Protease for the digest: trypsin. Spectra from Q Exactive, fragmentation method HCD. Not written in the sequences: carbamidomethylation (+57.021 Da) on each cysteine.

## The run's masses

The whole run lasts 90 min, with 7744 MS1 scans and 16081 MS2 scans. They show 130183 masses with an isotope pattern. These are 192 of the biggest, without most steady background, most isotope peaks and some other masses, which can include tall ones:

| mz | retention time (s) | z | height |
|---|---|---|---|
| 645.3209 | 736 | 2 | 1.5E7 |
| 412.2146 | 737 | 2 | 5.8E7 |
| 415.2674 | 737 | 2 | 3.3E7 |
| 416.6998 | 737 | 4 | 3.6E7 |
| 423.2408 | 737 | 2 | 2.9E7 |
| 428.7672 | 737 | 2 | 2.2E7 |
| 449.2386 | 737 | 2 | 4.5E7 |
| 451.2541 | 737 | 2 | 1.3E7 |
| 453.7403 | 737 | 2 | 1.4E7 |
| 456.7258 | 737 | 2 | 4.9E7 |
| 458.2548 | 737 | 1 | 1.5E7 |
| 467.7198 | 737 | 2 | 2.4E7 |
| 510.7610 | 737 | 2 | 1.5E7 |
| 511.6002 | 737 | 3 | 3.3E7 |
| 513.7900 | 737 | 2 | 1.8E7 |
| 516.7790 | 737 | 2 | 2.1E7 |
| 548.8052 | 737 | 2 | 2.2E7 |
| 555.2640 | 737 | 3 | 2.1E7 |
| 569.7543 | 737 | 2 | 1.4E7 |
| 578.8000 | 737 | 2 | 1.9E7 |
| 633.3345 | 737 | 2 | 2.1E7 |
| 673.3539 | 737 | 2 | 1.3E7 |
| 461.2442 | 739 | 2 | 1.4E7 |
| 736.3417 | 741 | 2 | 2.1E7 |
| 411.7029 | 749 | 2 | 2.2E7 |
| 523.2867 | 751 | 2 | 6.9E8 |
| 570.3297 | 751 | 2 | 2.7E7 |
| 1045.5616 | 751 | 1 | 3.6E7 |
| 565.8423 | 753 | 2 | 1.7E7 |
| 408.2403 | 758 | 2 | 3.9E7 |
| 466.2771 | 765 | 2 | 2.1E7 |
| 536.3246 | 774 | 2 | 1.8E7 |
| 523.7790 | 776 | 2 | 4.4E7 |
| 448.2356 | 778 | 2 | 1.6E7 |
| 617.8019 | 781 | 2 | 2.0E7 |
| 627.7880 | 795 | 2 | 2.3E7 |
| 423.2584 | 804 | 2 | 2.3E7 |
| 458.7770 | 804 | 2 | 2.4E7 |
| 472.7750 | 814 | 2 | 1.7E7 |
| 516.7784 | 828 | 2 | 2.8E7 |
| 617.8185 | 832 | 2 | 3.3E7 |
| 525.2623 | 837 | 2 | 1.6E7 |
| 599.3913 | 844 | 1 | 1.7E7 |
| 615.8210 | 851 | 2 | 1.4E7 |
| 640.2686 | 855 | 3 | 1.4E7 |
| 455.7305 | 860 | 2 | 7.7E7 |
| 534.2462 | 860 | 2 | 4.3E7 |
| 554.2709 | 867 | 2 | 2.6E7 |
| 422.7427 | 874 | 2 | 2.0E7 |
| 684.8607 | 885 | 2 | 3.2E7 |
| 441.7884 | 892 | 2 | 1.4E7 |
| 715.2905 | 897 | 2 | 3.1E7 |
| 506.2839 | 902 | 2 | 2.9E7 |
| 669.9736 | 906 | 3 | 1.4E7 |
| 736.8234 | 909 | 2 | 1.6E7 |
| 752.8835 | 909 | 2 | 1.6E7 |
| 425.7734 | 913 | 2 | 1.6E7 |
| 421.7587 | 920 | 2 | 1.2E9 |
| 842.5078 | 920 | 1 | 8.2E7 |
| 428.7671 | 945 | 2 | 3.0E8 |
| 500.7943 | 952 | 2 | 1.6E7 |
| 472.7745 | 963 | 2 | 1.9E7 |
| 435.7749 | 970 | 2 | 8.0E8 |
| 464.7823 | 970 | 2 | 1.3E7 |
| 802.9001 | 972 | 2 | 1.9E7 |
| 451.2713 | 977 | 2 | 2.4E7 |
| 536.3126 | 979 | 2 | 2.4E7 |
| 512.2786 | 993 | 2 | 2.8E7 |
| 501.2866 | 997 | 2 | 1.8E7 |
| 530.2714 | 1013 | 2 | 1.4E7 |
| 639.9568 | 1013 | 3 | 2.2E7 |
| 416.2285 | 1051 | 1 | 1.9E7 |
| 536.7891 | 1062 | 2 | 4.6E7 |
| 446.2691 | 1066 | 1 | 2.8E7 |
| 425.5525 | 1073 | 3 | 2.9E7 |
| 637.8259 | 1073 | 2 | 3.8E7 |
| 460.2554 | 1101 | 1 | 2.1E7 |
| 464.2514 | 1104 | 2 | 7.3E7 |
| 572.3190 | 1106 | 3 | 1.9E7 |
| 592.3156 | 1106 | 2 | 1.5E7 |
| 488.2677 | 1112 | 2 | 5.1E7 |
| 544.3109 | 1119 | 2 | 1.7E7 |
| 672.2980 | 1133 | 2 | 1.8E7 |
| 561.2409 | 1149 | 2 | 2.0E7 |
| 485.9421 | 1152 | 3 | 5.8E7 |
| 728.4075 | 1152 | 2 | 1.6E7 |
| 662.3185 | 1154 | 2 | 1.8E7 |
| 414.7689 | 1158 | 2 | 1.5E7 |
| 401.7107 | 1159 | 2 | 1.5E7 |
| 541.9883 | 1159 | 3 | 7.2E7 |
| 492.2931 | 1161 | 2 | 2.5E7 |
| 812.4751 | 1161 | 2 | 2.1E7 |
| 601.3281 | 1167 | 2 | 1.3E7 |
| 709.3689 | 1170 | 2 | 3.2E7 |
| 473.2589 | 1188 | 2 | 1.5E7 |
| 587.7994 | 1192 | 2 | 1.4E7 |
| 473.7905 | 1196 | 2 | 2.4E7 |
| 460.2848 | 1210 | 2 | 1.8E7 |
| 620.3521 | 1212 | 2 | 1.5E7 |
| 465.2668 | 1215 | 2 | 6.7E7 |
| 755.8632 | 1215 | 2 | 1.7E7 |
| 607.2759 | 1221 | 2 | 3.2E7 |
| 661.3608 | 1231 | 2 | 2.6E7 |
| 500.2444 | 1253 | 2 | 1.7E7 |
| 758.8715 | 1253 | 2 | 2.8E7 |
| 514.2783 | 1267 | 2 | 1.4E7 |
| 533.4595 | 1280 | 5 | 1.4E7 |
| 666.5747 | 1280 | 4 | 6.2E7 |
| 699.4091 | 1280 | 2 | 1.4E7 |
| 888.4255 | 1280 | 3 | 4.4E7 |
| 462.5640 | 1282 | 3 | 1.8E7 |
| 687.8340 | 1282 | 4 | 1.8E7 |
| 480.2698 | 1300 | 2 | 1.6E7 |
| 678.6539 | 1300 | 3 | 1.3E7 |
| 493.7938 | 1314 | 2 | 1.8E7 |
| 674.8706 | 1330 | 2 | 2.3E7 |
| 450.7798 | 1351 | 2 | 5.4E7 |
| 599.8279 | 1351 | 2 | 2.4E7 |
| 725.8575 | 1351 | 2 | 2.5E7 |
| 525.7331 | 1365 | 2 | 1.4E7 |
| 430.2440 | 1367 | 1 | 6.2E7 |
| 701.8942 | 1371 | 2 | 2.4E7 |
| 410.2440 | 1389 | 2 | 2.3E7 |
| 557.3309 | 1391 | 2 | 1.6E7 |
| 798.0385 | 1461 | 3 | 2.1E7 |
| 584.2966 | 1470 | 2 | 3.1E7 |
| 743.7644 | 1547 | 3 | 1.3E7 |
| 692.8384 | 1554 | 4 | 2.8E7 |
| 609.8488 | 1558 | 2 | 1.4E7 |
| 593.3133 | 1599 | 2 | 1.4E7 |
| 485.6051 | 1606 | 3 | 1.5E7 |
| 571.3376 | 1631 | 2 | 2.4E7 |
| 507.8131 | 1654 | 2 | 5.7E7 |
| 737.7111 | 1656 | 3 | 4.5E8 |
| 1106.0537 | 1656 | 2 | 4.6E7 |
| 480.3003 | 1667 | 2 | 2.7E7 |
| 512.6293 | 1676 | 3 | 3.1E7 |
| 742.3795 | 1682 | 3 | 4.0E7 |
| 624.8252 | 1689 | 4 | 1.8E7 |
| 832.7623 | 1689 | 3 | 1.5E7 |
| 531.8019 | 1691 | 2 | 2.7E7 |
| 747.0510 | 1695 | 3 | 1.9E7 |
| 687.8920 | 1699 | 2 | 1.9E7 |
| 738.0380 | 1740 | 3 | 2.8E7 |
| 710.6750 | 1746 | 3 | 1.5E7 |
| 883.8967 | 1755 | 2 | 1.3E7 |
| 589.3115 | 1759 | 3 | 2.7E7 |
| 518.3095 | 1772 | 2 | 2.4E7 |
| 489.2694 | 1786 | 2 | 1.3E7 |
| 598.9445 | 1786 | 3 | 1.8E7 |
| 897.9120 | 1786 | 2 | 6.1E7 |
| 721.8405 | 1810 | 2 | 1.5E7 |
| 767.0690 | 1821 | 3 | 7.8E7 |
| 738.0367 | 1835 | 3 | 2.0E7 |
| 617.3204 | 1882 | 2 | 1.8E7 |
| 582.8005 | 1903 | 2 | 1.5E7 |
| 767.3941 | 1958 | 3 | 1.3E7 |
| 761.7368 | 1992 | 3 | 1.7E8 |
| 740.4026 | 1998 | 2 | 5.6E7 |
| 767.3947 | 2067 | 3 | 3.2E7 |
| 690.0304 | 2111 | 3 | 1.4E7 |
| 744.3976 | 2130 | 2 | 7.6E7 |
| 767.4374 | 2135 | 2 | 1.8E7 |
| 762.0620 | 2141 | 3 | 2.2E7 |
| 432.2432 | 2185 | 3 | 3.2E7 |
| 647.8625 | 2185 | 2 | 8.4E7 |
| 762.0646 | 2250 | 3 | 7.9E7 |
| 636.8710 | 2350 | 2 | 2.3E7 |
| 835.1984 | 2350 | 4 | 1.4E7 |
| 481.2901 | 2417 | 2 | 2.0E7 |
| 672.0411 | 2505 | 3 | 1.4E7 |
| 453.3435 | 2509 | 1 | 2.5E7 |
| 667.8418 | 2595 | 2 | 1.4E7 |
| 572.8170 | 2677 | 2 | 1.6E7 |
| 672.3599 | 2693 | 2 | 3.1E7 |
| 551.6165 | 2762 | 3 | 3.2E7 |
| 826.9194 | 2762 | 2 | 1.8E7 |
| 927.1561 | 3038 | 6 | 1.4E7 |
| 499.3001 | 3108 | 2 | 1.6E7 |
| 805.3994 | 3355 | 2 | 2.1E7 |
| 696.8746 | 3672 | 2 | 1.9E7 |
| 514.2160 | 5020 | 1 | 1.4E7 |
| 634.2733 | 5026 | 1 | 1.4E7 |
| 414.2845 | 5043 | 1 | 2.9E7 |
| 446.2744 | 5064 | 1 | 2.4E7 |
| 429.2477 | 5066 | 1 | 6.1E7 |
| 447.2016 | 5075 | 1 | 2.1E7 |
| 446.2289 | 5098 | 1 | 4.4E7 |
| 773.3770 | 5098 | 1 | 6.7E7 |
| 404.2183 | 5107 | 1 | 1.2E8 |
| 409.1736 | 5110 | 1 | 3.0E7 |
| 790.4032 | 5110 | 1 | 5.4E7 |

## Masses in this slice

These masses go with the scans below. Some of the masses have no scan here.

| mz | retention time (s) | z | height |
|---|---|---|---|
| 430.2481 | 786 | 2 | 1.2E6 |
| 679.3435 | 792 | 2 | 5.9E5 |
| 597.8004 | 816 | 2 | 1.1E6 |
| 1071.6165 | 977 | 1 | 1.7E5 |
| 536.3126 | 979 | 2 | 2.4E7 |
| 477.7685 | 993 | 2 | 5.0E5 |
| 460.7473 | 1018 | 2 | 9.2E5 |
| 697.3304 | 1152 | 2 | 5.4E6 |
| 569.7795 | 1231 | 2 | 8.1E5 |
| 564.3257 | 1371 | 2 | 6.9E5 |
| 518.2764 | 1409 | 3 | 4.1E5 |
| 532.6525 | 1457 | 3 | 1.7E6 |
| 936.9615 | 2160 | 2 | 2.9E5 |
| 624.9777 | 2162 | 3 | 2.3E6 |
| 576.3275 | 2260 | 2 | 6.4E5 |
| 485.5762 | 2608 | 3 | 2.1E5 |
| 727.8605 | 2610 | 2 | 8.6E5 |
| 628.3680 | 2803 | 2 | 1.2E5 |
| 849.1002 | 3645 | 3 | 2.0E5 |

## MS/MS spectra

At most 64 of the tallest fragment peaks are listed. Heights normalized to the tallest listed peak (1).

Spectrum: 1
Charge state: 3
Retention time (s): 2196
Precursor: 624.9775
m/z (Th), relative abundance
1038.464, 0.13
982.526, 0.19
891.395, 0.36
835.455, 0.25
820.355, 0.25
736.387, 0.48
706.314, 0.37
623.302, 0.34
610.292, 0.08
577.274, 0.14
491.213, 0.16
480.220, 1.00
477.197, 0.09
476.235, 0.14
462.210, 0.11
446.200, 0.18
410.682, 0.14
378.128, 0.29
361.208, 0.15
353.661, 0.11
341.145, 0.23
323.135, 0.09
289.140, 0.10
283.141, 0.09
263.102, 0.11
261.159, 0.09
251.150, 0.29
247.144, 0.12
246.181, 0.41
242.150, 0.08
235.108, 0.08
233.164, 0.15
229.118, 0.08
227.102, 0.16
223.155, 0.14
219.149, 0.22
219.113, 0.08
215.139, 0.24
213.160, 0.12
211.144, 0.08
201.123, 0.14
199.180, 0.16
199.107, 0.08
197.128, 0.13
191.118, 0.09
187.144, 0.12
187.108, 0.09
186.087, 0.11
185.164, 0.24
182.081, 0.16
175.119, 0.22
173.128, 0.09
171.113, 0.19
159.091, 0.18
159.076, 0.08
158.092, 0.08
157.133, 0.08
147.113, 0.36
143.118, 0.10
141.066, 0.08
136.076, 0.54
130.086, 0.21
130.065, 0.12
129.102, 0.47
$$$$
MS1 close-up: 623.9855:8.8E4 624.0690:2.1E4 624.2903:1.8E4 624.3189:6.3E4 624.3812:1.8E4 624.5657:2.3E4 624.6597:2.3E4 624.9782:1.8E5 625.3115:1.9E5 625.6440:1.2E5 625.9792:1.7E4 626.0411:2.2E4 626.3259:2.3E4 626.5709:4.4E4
Peak labels:
147.113,y1
246.181,y2
361.208,y3
476.235,y4
623.302,y5
736.387,y6
835.455,y7
982.526,y8
251.150,b2
480.220,b5
577.274,b6
289.140,b6++
706.314,b7
353.661,b7++
820.355,b8
410.682,b8++
891.395,b9
446.200,b9++
1038.464,b10
129.102,y1-H2O
130.086,y1-NH3
462.210,b5-H2O
223.155,a2
143.118,internal LG-CO
158.092,internal NA-CO
171.113,internal LG
185.164,internal VI-CO
186.087,internal NA
191.118,internal AF-CO
199.107,internal PE-CO
213.160,internal VI
219.113,internal AF
219.149,internal FV-CO
227.102,internal PE
233.164,internal IF-CO
235.108,internal FD-CO
247.144,internal FV
261.159,internal IF
263.102,internal FD
323.135,internal PEN-H2O
341.145,internal PEN
378.128,internal FDD
477.197,internal FDDV
491.213,internal IFDD
Rank 1: HLGGDPENAFVIFDDVK
Probability correct: 99%

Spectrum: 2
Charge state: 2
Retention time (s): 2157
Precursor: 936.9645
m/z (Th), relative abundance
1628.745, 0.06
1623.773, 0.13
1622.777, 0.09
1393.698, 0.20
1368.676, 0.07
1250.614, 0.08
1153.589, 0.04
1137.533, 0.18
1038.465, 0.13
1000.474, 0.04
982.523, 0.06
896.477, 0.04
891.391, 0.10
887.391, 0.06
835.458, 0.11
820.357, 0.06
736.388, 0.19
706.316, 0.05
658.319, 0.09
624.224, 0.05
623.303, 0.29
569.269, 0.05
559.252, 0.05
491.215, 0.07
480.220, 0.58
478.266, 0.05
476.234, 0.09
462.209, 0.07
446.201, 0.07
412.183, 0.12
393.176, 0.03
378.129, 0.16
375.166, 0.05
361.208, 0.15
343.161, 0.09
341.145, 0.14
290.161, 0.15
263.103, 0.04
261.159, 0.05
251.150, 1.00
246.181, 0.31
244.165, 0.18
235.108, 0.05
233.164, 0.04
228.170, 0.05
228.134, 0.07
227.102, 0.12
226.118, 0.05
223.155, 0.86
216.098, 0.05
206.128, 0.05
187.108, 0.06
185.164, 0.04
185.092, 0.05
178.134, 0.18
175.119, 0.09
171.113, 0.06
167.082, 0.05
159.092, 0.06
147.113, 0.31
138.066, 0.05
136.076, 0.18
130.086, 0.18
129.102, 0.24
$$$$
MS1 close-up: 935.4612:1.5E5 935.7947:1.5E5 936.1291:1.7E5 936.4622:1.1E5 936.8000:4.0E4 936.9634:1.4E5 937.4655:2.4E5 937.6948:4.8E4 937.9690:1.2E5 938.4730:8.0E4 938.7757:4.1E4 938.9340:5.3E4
The same neutral mass as scan 1, in a different charge state. Recurring here: scan 1's y1, y2, y3, y4, y5, y6, y7 and y8.
Peak labels:
147.113,y1
246.181,y2
361.208,y3
476.234,y4
623.303,y5
736.388,y6
835.458,y7
982.523,y8
1393.698,y12
1622.777,y15
251.150,b2
480.220,b5
706.316,b7
820.357,b8
891.391,b9
446.201,b9++
1038.465,b10
1137.533,b11
569.269,b11++
1250.614,b12
129.102,y1-H2O
130.086,y1-NH3
228.170,y2-H2O
290.161,b3-H2O
462.209,b5-H2O
223.155,a2
171.113,internal LG
227.102,internal PE
228.134,internal LGG
233.164,internal IF-CO
235.108,internal FD-CO
261.159,internal IF
263.103,internal FD
341.145,internal PEN
343.161,internal LGGD
378.129,internal FDD
412.183,internal PENA
491.215,internal IFDD
559.252,internal PENAF
658.319,internal PENAFV
1623.773,y15 M+1
Rank 1: HLGGDPENAFVIFDDVK
Probability correct: 99%

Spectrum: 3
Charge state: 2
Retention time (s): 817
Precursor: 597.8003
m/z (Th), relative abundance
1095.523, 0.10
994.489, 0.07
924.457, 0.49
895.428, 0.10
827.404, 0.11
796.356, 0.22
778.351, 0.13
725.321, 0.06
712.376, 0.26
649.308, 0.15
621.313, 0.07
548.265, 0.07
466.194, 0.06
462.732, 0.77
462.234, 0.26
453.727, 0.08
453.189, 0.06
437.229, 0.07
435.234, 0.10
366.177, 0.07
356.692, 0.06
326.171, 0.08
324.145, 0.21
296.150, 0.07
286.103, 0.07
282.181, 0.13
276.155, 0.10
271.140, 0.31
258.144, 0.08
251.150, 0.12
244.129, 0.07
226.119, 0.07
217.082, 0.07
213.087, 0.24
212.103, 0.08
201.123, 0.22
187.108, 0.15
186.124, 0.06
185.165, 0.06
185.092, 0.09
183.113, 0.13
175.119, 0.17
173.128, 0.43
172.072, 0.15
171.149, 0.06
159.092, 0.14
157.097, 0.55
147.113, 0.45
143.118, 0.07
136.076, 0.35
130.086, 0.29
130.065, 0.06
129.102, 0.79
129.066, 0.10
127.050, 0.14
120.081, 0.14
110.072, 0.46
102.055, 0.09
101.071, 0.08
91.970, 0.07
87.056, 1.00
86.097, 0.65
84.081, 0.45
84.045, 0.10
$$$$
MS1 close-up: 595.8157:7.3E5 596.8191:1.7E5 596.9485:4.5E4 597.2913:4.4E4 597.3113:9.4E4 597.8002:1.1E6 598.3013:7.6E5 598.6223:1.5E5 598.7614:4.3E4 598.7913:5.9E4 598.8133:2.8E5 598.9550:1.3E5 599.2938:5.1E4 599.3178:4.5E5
Peak labels:
147.113,y1
276.155,y2
462.234,y3
712.376,y5
356.692,y5++
827.404,y6
924.457,y7
462.732,y7++
1095.523,y9
548.265,y9++
157.097,b2
271.140,b3
130.086,y1-NH3
258.144,y2-H2O
453.727,y7-H2O++
466.194,b5-NH3
129.102,a2
172.072,internal GN
185.092,internal PD-CO
212.103,internal NP
213.087,internal PD
251.150,internal IH
296.150,internal HW-CO
324.145,internal HW
326.171,internal PDI
366.177,internal DIH
437.229,internal IHW
453.189,internal HWE
649.308,internal PDIHW
778.351,internal PDIHWE
84.045,immonium E-H2O
84.081,immonium K-NH3
86.097,immonium L/I
87.056,immonium N
102.055,immonium E
110.072,immonium H
159.092,immonium W
Rank 1: VGNPDIHWEK
Probability correct: 99%

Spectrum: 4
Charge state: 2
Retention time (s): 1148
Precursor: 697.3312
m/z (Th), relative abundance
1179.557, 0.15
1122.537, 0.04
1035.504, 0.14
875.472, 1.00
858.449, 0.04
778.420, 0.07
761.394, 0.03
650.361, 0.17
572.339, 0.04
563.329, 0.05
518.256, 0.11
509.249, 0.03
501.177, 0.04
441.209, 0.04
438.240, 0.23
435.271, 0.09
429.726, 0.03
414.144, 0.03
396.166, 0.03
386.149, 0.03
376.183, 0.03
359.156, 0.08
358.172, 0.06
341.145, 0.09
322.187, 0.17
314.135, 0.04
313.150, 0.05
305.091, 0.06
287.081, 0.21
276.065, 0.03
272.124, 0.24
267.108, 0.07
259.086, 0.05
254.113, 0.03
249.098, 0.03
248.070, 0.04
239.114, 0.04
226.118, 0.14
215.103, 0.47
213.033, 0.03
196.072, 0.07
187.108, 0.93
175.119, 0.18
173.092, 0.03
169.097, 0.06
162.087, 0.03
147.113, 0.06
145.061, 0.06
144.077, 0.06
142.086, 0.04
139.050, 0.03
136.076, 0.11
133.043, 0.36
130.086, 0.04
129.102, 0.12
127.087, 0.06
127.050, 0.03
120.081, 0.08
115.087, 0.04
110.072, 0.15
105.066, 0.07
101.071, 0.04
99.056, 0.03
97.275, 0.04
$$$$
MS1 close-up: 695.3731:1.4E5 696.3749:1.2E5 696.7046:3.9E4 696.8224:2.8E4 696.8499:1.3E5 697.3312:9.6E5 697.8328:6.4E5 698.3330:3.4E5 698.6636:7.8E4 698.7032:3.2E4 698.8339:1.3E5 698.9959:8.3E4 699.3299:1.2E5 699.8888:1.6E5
Peak labels:
175.119,y1
322.187,y2
435.271,y3
563.329,y4
650.361,y5
778.420,y6
875.472,y7
438.240,y7++
1035.504,y8
518.256,y8++
1122.537,y9
1179.557,y10
215.103,b2
272.124,b3
359.156,b4
761.394,y6-NH3
858.449,y7-NH3
429.726,y7-NH3++
509.249,y8-H2O++
254.113,b3-H2O
341.145,b4-H2O
501.177,b5-H2O
187.108,a2
127.050,internal GS-H2O
145.061,internal GS
226.118,internal PQ
248.070,internal SC
287.081,internal GSC-H2O
305.091,internal GSC
313.150,internal PQS
386.149,internal CPQ
441.209,internal PQSQ
101.071,immonium Q
120.081,immonium F
133.043,immonium C(cam)
Rank 1: DVGSCPQSQIFR
Probability correct: 99%

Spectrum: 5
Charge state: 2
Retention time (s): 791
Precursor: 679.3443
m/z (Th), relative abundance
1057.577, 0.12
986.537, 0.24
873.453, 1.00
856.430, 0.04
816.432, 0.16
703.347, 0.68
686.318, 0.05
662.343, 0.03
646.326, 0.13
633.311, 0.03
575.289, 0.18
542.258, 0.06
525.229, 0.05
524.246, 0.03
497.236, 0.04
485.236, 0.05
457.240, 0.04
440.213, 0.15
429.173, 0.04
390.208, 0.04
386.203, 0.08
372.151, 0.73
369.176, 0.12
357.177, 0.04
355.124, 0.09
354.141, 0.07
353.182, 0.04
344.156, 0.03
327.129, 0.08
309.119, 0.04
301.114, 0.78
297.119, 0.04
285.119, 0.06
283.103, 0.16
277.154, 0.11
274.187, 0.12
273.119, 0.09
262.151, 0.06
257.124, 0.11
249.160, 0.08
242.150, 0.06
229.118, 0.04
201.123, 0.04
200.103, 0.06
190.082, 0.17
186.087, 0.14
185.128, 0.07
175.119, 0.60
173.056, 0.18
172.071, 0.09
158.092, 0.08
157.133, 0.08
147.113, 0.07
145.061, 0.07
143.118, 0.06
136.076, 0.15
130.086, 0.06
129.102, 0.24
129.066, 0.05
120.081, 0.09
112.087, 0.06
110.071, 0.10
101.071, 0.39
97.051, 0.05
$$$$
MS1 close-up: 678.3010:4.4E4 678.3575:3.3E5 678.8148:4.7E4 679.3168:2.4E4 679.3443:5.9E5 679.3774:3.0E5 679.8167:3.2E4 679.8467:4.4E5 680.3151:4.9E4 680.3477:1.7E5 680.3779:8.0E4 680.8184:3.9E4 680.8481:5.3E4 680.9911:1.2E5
Peak labels:
175.119,y1
262.151,y2
390.208,y3
575.289,y5
646.326,y6
703.347,y7
816.432,y8
873.453,y9
986.537,y10
1057.577,y11
173.056,b2
301.114,b3
372.151,b4
485.236,b5
542.258,b6
158.092,y1-NH3
686.318,y7-NH3
856.430,y9-NH3
283.103,b3-H2O
354.141,b4-H2O
355.124,b4-NH3
524.246,b6-H2O
525.229,b6-NH3
145.061,a2
273.119,a3
344.156,a4
457.240,a5
129.066,internal GA
157.133,internal AI-CO
185.128,internal AI
186.087,internal GQ
200.103,internal QA
242.150,internal AIG
257.124,internal QQ
101.071,immonium Q
112.087,immonium R-NH3
Rank 1: DGQAIGIGAGQQSR
Probability correct: 99%

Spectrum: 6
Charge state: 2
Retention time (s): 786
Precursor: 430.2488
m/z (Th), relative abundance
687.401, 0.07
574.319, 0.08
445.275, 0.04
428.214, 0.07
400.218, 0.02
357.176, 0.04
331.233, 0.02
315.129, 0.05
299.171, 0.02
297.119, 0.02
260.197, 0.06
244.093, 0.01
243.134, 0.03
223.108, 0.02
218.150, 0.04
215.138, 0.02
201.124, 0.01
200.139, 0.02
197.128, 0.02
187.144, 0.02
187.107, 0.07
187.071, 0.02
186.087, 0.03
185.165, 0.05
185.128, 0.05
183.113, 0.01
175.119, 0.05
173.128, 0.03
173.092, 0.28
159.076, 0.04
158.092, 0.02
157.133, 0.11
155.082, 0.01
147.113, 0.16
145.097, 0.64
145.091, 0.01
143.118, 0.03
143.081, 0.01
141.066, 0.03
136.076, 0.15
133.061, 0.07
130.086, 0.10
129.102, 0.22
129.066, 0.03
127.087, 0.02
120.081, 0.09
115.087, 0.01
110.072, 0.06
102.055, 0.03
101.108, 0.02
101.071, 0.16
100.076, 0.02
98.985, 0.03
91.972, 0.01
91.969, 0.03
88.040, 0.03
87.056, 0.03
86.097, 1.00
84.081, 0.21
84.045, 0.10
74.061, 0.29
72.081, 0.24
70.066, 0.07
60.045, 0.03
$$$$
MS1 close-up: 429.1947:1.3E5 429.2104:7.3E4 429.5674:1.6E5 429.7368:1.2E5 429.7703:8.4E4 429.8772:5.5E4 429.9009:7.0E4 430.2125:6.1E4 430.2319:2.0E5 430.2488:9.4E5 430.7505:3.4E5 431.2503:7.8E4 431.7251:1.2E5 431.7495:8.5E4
Peak labels:
147.113,y1
260.197,y2
331.233,y3
445.275,y4
574.319,y5
687.401,y6
173.092,b2
129.102,y1-H2O
130.086,y1-NH3
155.082,b2-H2O
74.061,a1
145.097,a2
157.133,internal AI-CO
158.092,internal NA-CO
185.128,internal AI
186.087,internal NA
215.138,internal IE-CO
243.134,internal IE
244.093,internal EN
297.119,internal ENA-H2O
299.171,internal NAL
315.129,internal ENA
357.176,internal IEN
428.214,internal AIEN
84.045,immonium E-H2O
84.081,immonium K-NH3
86.097,immonium L/I
87.056,immonium N
101.108,immonium K
102.055,immonium E
Rank 1: TAIENALK
Probability correct: 99%

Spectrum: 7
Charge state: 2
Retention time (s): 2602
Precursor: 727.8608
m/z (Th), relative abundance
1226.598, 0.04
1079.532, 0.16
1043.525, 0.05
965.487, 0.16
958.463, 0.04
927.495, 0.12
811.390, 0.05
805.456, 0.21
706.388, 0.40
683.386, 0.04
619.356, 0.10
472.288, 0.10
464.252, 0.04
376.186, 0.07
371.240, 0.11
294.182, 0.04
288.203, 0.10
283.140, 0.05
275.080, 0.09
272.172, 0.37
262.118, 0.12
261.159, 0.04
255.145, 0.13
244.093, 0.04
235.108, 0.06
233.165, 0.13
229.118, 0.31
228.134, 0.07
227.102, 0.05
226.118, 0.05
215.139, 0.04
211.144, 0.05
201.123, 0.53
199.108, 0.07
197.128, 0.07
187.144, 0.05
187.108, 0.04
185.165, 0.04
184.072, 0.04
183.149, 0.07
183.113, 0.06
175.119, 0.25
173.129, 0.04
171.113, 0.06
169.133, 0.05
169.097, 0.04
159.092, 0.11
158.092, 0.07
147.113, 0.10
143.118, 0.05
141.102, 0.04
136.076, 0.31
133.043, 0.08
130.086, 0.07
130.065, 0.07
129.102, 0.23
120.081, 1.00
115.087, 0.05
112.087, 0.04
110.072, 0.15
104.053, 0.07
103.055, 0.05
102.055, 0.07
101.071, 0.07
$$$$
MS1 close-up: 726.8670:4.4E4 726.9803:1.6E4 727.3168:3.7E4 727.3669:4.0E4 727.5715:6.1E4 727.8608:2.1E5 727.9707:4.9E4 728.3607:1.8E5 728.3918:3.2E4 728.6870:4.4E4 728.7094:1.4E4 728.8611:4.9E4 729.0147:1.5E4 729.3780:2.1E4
Peak labels:
175.119,y1
272.172,y2
371.240,y3
472.288,y4
619.356,y5
706.388,y6
805.456,y7
965.487,y8
1079.532,y9
1226.598,y10
229.118,b2
376.186,b3
158.092,y1-NH3
255.145,y2-NH3
201.123,a2
169.097,internal VS-H2O
169.133,internal VP-CO
187.108,internal VS
197.128,internal VP
233.165,internal LF-CO
235.108,internal SF
261.159,internal LF
262.118,internal FN
275.080,internal NC
112.087,immonium R-NH3
120.081,immonium F
133.043,immonium C(cam)
Rank 1: DLFNCVSFTVPR
Probability correct: 99%

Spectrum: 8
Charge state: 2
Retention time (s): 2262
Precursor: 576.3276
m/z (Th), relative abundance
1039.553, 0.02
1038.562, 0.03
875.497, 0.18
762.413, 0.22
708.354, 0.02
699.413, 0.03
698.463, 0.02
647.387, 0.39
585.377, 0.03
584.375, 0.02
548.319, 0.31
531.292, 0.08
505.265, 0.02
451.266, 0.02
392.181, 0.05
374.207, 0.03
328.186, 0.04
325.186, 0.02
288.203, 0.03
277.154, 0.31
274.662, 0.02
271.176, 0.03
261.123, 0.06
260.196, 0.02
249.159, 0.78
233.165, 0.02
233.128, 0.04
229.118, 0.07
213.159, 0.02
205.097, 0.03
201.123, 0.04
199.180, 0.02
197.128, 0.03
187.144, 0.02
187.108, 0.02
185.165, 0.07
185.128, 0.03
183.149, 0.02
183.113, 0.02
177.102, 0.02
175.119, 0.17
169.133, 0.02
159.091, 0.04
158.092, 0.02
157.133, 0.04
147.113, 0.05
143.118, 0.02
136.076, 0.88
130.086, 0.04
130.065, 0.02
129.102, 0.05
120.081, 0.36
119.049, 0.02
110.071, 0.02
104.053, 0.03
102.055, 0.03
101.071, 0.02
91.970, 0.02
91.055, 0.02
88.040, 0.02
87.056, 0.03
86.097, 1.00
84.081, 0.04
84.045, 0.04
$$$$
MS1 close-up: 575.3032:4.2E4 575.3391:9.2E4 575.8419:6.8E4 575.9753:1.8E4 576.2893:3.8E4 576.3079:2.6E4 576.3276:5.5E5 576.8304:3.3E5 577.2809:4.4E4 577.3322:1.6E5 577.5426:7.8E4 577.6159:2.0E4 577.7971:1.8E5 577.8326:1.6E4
Peak labels:
175.119,y1
288.203,y2
451.266,y3
548.319,y4
274.662,y4++
647.387,y5
762.413,y6
875.497,y7
1038.562,y8
277.154,b2
505.265,b4
158.092,y1-NH3
271.176,y2-NH3
531.292,y4-NH3
249.159,a2
169.133,internal VP-CO
197.128,internal VP
201.123,internal ID-CO
229.118,internal ID
233.128,internal PY-CO
261.123,internal PY
328.186,internal IDV
374.207,internal PYL
392.181,internal YID
86.097,immonium L/I
88.040,immonium D
136.076,immonium Y
Rank 1: LYIDVPYLR
Probability correct: 99%

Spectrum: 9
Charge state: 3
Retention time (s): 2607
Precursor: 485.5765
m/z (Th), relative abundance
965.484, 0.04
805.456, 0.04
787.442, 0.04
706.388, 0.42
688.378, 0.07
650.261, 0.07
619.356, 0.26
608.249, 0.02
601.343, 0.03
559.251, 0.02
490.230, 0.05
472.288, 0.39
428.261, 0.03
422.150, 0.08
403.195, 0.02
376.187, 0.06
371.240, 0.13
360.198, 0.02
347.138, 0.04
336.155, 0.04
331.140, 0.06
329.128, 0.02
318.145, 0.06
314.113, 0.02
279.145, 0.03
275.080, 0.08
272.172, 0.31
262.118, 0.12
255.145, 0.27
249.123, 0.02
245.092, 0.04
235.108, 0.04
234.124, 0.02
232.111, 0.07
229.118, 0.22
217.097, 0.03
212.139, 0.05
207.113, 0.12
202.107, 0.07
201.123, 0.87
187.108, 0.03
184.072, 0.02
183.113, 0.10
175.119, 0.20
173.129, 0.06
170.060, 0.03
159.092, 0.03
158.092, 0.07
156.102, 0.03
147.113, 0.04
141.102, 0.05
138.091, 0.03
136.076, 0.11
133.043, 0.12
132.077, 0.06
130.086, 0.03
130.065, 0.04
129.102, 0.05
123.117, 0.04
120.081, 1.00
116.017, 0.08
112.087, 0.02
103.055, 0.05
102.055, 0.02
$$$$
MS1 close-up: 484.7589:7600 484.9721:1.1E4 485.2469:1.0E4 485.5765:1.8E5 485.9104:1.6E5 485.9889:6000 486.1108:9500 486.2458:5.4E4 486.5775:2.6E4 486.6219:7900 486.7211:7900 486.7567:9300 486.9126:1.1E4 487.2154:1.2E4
Same neutral mass as scan 7, in a different charge state and at about the same time. Recurring here: scan 7's y1, y2, y3, y4, y5, y6, y7 and y8.
Peak labels:
175.119,y1
272.172,y2
371.240,y3
472.288,y4
619.356,y5
706.388,y6
805.456,y7
965.484,y8
229.118,b2
376.187,b3
490.230,b4
650.261,b5
158.092,y1-NH3
255.145,y2-NH3
601.343,y5-H2O
688.378,y6-H2O
787.442,y7-H2O
201.123,a2
187.108,internal VS
207.113,internal SF-CO
217.097,internal SF-H2O
234.124,internal FN-CO
235.108,internal SF
249.123,internal FT
262.118,internal FN
275.080,internal NC
318.145,internal SFT-H2O
329.128,internal CVS-H2O
336.155,internal SFT
347.138,internal CVS
422.150,internal FNC
112.087,immonium R-NH3
120.081,immonium F
133.043,immonium C(cam)
Rank 1: DLFNCVSFTVPR
Probability correct: 99%

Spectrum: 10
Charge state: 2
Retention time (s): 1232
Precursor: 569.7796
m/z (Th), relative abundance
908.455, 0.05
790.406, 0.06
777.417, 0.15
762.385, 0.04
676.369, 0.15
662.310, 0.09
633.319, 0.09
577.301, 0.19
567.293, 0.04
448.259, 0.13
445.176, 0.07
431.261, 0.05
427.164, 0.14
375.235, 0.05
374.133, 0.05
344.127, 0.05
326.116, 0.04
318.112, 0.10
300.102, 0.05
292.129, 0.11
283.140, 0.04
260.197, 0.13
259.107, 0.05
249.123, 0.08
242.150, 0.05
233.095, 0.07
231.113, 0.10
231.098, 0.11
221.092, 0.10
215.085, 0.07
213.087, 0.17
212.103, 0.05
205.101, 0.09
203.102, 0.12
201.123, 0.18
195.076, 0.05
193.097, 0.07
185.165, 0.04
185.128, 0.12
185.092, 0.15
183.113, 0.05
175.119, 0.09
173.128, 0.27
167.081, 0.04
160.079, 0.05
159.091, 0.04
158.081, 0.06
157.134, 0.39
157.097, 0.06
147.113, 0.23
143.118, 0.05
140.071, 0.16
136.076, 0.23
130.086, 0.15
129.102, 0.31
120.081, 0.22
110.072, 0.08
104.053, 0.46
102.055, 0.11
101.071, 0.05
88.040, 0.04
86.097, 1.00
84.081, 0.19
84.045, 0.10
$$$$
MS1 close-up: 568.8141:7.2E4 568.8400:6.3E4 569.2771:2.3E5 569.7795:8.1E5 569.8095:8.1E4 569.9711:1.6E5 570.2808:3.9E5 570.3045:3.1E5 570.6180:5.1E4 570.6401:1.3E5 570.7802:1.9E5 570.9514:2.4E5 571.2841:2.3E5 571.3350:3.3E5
Peak labels:
147.113,y1
260.197,y2
448.259,y4
577.301,y5
676.369,y6
777.417,y7
908.455,y8
231.098,b2
129.102,y1-H2O
130.086,y1-NH3
213.087,b2-H2O
344.127,b3-H2O
445.176,b4-H2O
102.055,a1
203.102,a2
173.128,internal TV-CO
183.113,internal TV-H2O
201.123,internal TV
205.101,internal TM-CO
215.085,internal TM-H2O
233.095,internal TM
300.102,internal EGM-H2O
318.112,internal EGM
84.045,immonium E-H2O
84.081,immonium K-NH3
86.097,immonium L/I
104.053,immonium M
Rank 1: ETMTVEGMIK
Probability correct: 99%

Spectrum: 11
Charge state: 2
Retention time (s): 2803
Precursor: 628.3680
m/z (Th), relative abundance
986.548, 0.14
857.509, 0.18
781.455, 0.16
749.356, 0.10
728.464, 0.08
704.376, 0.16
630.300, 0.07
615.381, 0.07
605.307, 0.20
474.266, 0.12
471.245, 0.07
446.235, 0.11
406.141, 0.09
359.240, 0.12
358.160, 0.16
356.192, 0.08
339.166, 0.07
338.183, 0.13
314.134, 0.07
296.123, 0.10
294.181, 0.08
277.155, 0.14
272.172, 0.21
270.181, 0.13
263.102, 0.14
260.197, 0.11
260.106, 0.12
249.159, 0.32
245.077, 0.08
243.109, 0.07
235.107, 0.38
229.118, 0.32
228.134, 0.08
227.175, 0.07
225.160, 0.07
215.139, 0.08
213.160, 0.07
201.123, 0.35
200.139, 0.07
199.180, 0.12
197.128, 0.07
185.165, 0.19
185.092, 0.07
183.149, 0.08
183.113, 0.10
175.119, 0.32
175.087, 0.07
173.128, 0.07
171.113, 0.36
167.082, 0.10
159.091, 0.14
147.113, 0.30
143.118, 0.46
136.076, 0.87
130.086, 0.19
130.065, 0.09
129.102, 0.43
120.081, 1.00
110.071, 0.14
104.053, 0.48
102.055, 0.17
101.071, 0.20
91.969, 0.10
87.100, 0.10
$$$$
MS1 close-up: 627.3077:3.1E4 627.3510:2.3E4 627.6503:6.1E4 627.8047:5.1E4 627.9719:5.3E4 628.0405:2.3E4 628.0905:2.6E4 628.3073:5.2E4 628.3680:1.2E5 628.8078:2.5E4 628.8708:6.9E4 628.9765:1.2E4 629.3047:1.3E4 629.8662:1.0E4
Peak labels:
147.113,y1
260.197,y2
615.381,y5
728.464,y6
857.509,y7
986.548,y8
171.113,b2
270.181,b3
129.102,y1-H2O
130.086,y1-NH3
143.118,a2
101.071,immonium Q
102.055,immonium E
Rank 1: GLVEELNQILK
Probability correct: 99%

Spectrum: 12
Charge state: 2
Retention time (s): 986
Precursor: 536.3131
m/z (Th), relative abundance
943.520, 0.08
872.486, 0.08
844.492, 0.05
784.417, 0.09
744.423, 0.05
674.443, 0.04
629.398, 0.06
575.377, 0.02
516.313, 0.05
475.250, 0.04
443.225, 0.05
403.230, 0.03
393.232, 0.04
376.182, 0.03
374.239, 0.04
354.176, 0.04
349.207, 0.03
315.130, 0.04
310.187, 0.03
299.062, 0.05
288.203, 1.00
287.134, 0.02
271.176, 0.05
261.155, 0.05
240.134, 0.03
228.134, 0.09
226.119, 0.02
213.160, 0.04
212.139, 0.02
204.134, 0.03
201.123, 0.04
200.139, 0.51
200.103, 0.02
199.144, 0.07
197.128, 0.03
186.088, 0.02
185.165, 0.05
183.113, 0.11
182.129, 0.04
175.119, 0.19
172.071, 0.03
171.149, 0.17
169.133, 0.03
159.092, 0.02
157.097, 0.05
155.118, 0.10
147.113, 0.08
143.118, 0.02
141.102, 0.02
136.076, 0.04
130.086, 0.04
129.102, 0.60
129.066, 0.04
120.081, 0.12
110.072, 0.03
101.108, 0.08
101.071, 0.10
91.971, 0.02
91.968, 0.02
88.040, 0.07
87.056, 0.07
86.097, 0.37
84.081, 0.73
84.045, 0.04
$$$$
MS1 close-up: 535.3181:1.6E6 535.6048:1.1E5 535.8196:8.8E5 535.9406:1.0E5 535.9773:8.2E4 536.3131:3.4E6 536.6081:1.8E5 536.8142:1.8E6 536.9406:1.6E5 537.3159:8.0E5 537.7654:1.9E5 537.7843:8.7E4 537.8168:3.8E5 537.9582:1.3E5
Peak labels:
175.119,y1
288.203,y2
403.230,y3
516.313,y4
629.398,y5
744.423,y6
872.486,y7
943.520,y8
200.139,b2
443.225,b4
784.417,b7
271.176,y2-NH3
182.129,b2-H2O
183.113,b2-NH3
310.187,b3-H2O
101.108,a1
200.103,internal AQ
315.130,internal AQD
84.045,immonium Q-NH3
84.081,immonium K-NH3
86.097,immonium L/I
88.040,immonium D
101.071,immonium Q
Rank 1: KAQDILDIR
Probability correct: 99%

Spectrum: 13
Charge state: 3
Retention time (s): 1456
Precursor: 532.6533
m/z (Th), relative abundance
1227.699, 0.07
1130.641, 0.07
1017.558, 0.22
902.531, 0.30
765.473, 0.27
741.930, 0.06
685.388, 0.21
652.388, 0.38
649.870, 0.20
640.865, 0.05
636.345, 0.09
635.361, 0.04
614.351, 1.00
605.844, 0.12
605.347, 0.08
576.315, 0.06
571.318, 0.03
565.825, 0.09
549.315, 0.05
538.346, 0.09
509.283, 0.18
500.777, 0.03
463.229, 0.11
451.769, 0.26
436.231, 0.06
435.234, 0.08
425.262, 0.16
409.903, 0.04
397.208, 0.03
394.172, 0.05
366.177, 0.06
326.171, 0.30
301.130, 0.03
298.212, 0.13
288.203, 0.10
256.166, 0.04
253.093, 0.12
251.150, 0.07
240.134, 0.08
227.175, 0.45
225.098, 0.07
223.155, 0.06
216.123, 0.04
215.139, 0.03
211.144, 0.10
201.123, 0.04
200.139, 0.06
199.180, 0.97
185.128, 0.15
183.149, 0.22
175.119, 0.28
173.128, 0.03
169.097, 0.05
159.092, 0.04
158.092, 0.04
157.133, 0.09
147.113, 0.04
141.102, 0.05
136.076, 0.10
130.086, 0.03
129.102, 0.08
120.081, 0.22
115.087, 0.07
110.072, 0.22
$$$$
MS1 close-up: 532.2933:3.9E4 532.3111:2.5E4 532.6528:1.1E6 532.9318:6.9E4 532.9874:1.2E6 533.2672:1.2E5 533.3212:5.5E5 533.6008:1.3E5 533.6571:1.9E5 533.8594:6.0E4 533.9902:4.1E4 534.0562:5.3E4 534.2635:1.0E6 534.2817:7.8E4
Peak labels:
175.119,y1
288.203,y2
425.262,y3
538.346,y4
652.388,y5
765.473,y6
902.531,y7
451.769,y7++
1017.558,y8
509.283,y8++
1130.641,y9
565.825,y9++
1227.699,y10
614.351,y10++
649.870,y11++
685.388,y12++
741.930,y13++
227.175,b2
298.212,b3
158.092,y1-NH3
635.361,y5-NH3
605.347,y10-H2O++
605.844,y10-NH3++
640.865,y11-H2O++
199.180,a2
141.102,internal AP-CO
157.133,internal LA-CO
169.097,internal AP
183.149,internal PL-CO
185.128,internal LA
211.144,internal PL
223.155,internal HI-CO
225.098,internal DH-CO
240.134,internal AAP
251.150,internal HI
253.093,internal DH
256.166,internal LAA
326.171,internal PLD
366.177,internal LDH
397.208,internal APLD
463.229,internal PLDH
576.315,internal PLDHI
110.072,immonium H
Rank 1: ILAAPLDHINLHIR
Probability correct: 99%

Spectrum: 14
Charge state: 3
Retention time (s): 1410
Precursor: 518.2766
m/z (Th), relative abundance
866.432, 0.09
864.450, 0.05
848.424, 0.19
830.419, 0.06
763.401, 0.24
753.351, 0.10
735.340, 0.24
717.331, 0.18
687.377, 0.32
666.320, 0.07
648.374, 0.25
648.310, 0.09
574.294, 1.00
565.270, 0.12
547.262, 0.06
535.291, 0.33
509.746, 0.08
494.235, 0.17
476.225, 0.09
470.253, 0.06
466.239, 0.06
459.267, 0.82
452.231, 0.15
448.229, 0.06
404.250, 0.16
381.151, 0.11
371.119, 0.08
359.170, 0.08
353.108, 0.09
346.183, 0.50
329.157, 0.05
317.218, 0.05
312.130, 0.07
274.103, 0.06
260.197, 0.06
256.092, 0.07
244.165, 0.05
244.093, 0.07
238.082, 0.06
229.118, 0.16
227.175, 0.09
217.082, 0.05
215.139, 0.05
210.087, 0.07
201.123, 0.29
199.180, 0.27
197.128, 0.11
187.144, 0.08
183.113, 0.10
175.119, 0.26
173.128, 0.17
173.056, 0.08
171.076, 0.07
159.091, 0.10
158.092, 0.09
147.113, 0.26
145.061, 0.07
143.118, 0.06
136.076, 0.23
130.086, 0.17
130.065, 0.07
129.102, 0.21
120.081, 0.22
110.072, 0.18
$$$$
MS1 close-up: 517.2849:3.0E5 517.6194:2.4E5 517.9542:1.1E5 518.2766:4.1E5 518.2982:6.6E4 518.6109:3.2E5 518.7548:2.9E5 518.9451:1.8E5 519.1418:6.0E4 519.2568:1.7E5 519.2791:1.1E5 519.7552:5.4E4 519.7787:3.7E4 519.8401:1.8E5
Peak labels:
175.119,y1
346.183,y3
459.267,y4
574.294,y5
687.377,y6
381.151,b4
494.235,b5
565.270,b6
666.320,b7
753.351,b8
866.432,b9
158.092,y1-NH3
329.157,y3-NH3
476.225,b5-H2O
547.262,b6-H2O
648.310,b7-H2O
735.340,b8-H2O
848.424,b9-H2O
466.239,a5
173.128,internal SL-CO
183.113,internal SL-H2O
199.180,internal LI-CO
201.123,internal SL
227.175,internal LI
229.118,internal ID
110.072,immonium H
Rank 1: EGHGIATSLIDLGNR
Probability correct: 99%

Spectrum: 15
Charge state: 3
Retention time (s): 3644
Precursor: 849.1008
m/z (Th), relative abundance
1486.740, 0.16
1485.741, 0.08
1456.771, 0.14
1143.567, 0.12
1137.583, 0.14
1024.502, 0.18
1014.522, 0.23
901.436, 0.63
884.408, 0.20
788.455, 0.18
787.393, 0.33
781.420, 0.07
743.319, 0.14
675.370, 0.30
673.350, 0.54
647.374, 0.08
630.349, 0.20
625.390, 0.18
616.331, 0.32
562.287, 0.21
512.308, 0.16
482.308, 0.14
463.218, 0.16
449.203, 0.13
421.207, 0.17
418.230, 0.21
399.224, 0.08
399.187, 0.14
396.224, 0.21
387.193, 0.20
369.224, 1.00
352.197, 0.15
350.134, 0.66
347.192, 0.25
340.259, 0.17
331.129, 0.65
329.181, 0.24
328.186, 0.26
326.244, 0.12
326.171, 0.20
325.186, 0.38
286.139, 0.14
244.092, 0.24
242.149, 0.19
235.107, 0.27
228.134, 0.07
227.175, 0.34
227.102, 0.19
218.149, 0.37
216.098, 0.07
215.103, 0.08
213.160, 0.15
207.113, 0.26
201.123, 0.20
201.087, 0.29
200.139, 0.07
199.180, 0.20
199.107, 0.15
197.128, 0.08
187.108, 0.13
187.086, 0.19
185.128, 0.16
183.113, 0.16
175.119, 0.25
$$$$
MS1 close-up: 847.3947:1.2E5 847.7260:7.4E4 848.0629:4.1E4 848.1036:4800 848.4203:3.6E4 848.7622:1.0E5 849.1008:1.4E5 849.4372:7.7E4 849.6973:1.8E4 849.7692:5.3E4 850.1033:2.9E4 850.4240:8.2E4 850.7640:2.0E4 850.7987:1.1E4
Peak labels:
218.149,y2
347.192,y3
418.230,y4
616.331,y6
673.350,y7
787.393,y8
901.436,y9
1014.522,y10
1143.567,y11
235.107,b2
350.134,b3
449.203,b4
562.287,b5
675.370,b6
788.455,b7
200.139,y2-H2O
201.123,y2-NH3
329.181,y3-H2O
884.408,y9-NH3
207.113,a2
421.207,a4
647.374,a6
286.139,internal ADV
326.244,internal VLL
328.186,internal DVL
340.259,internal LLL
399.187,internal PTAE
399.224,internal ADVL
Rank 1: YADVLLLLAEADNEINNGPTAEAK picked at isotope +1
Probability correct: 95%

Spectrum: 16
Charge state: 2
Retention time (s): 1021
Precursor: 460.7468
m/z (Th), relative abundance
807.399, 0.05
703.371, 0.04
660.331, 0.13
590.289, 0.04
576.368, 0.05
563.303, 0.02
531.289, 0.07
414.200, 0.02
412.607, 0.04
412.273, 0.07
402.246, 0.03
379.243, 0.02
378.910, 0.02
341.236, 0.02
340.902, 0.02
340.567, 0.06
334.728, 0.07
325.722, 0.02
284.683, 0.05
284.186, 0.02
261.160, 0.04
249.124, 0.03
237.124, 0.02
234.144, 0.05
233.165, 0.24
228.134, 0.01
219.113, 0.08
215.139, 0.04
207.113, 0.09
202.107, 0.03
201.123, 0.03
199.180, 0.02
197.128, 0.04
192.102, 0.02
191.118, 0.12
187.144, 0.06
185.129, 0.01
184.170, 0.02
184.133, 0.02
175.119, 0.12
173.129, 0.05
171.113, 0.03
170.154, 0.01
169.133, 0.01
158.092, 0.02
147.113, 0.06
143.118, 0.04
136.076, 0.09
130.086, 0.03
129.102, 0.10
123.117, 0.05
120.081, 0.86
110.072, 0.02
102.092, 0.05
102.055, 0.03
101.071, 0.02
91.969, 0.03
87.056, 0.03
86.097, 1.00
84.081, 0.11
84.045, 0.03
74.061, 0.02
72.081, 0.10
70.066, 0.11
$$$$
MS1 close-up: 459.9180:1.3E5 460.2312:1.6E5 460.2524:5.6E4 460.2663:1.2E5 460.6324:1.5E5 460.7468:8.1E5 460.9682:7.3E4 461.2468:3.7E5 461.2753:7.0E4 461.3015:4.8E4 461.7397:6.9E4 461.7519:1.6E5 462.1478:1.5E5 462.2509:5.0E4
Peak labels:
175.119,y1
402.246,y3
531.289,y4
660.331,y5
807.399,y6
261.160,b2
158.092,y1-NH3
233.165,a2
228.134,internal NL
84.045,immonium E-H2O
86.097,immonium L/I
87.056,immonium N
102.055,immonium E
120.081,immonium F
Rank 1: LFEENLR
Probability correct: 70%

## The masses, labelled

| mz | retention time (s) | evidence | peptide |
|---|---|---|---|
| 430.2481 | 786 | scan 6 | TAIENALK |
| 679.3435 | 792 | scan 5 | DGQAIGIGAGQQSR |
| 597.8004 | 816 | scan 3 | VGNPDIHWEK |
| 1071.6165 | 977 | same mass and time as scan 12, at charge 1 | KAQDILDIR |
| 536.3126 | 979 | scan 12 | KAQDILDIR |
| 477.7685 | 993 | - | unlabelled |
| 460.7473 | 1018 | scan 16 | LFEENLR (uncertain) |
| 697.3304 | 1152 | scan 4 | DVGSCPQSQIFR |
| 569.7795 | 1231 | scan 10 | ETMTVEGMIK |
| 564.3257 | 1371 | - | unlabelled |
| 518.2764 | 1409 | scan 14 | EGHGIATSLIDLGNR |
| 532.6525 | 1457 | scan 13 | ILAAPLDHINLHIR |
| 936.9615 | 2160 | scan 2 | HLGGDPENAFVIFDDVK |
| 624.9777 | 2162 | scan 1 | HLGGDPENAFVIFDDVK |
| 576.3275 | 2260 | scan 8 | LYIDVPYLR |
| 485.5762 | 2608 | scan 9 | DLFNCVSFTVPR |
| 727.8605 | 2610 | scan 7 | DLFNCVSFTVPR |
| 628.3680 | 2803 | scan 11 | GLVEELNQILK |
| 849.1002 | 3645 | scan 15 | YADVLLLLAEADNEINNGPTAEAK picked at isotope +1 |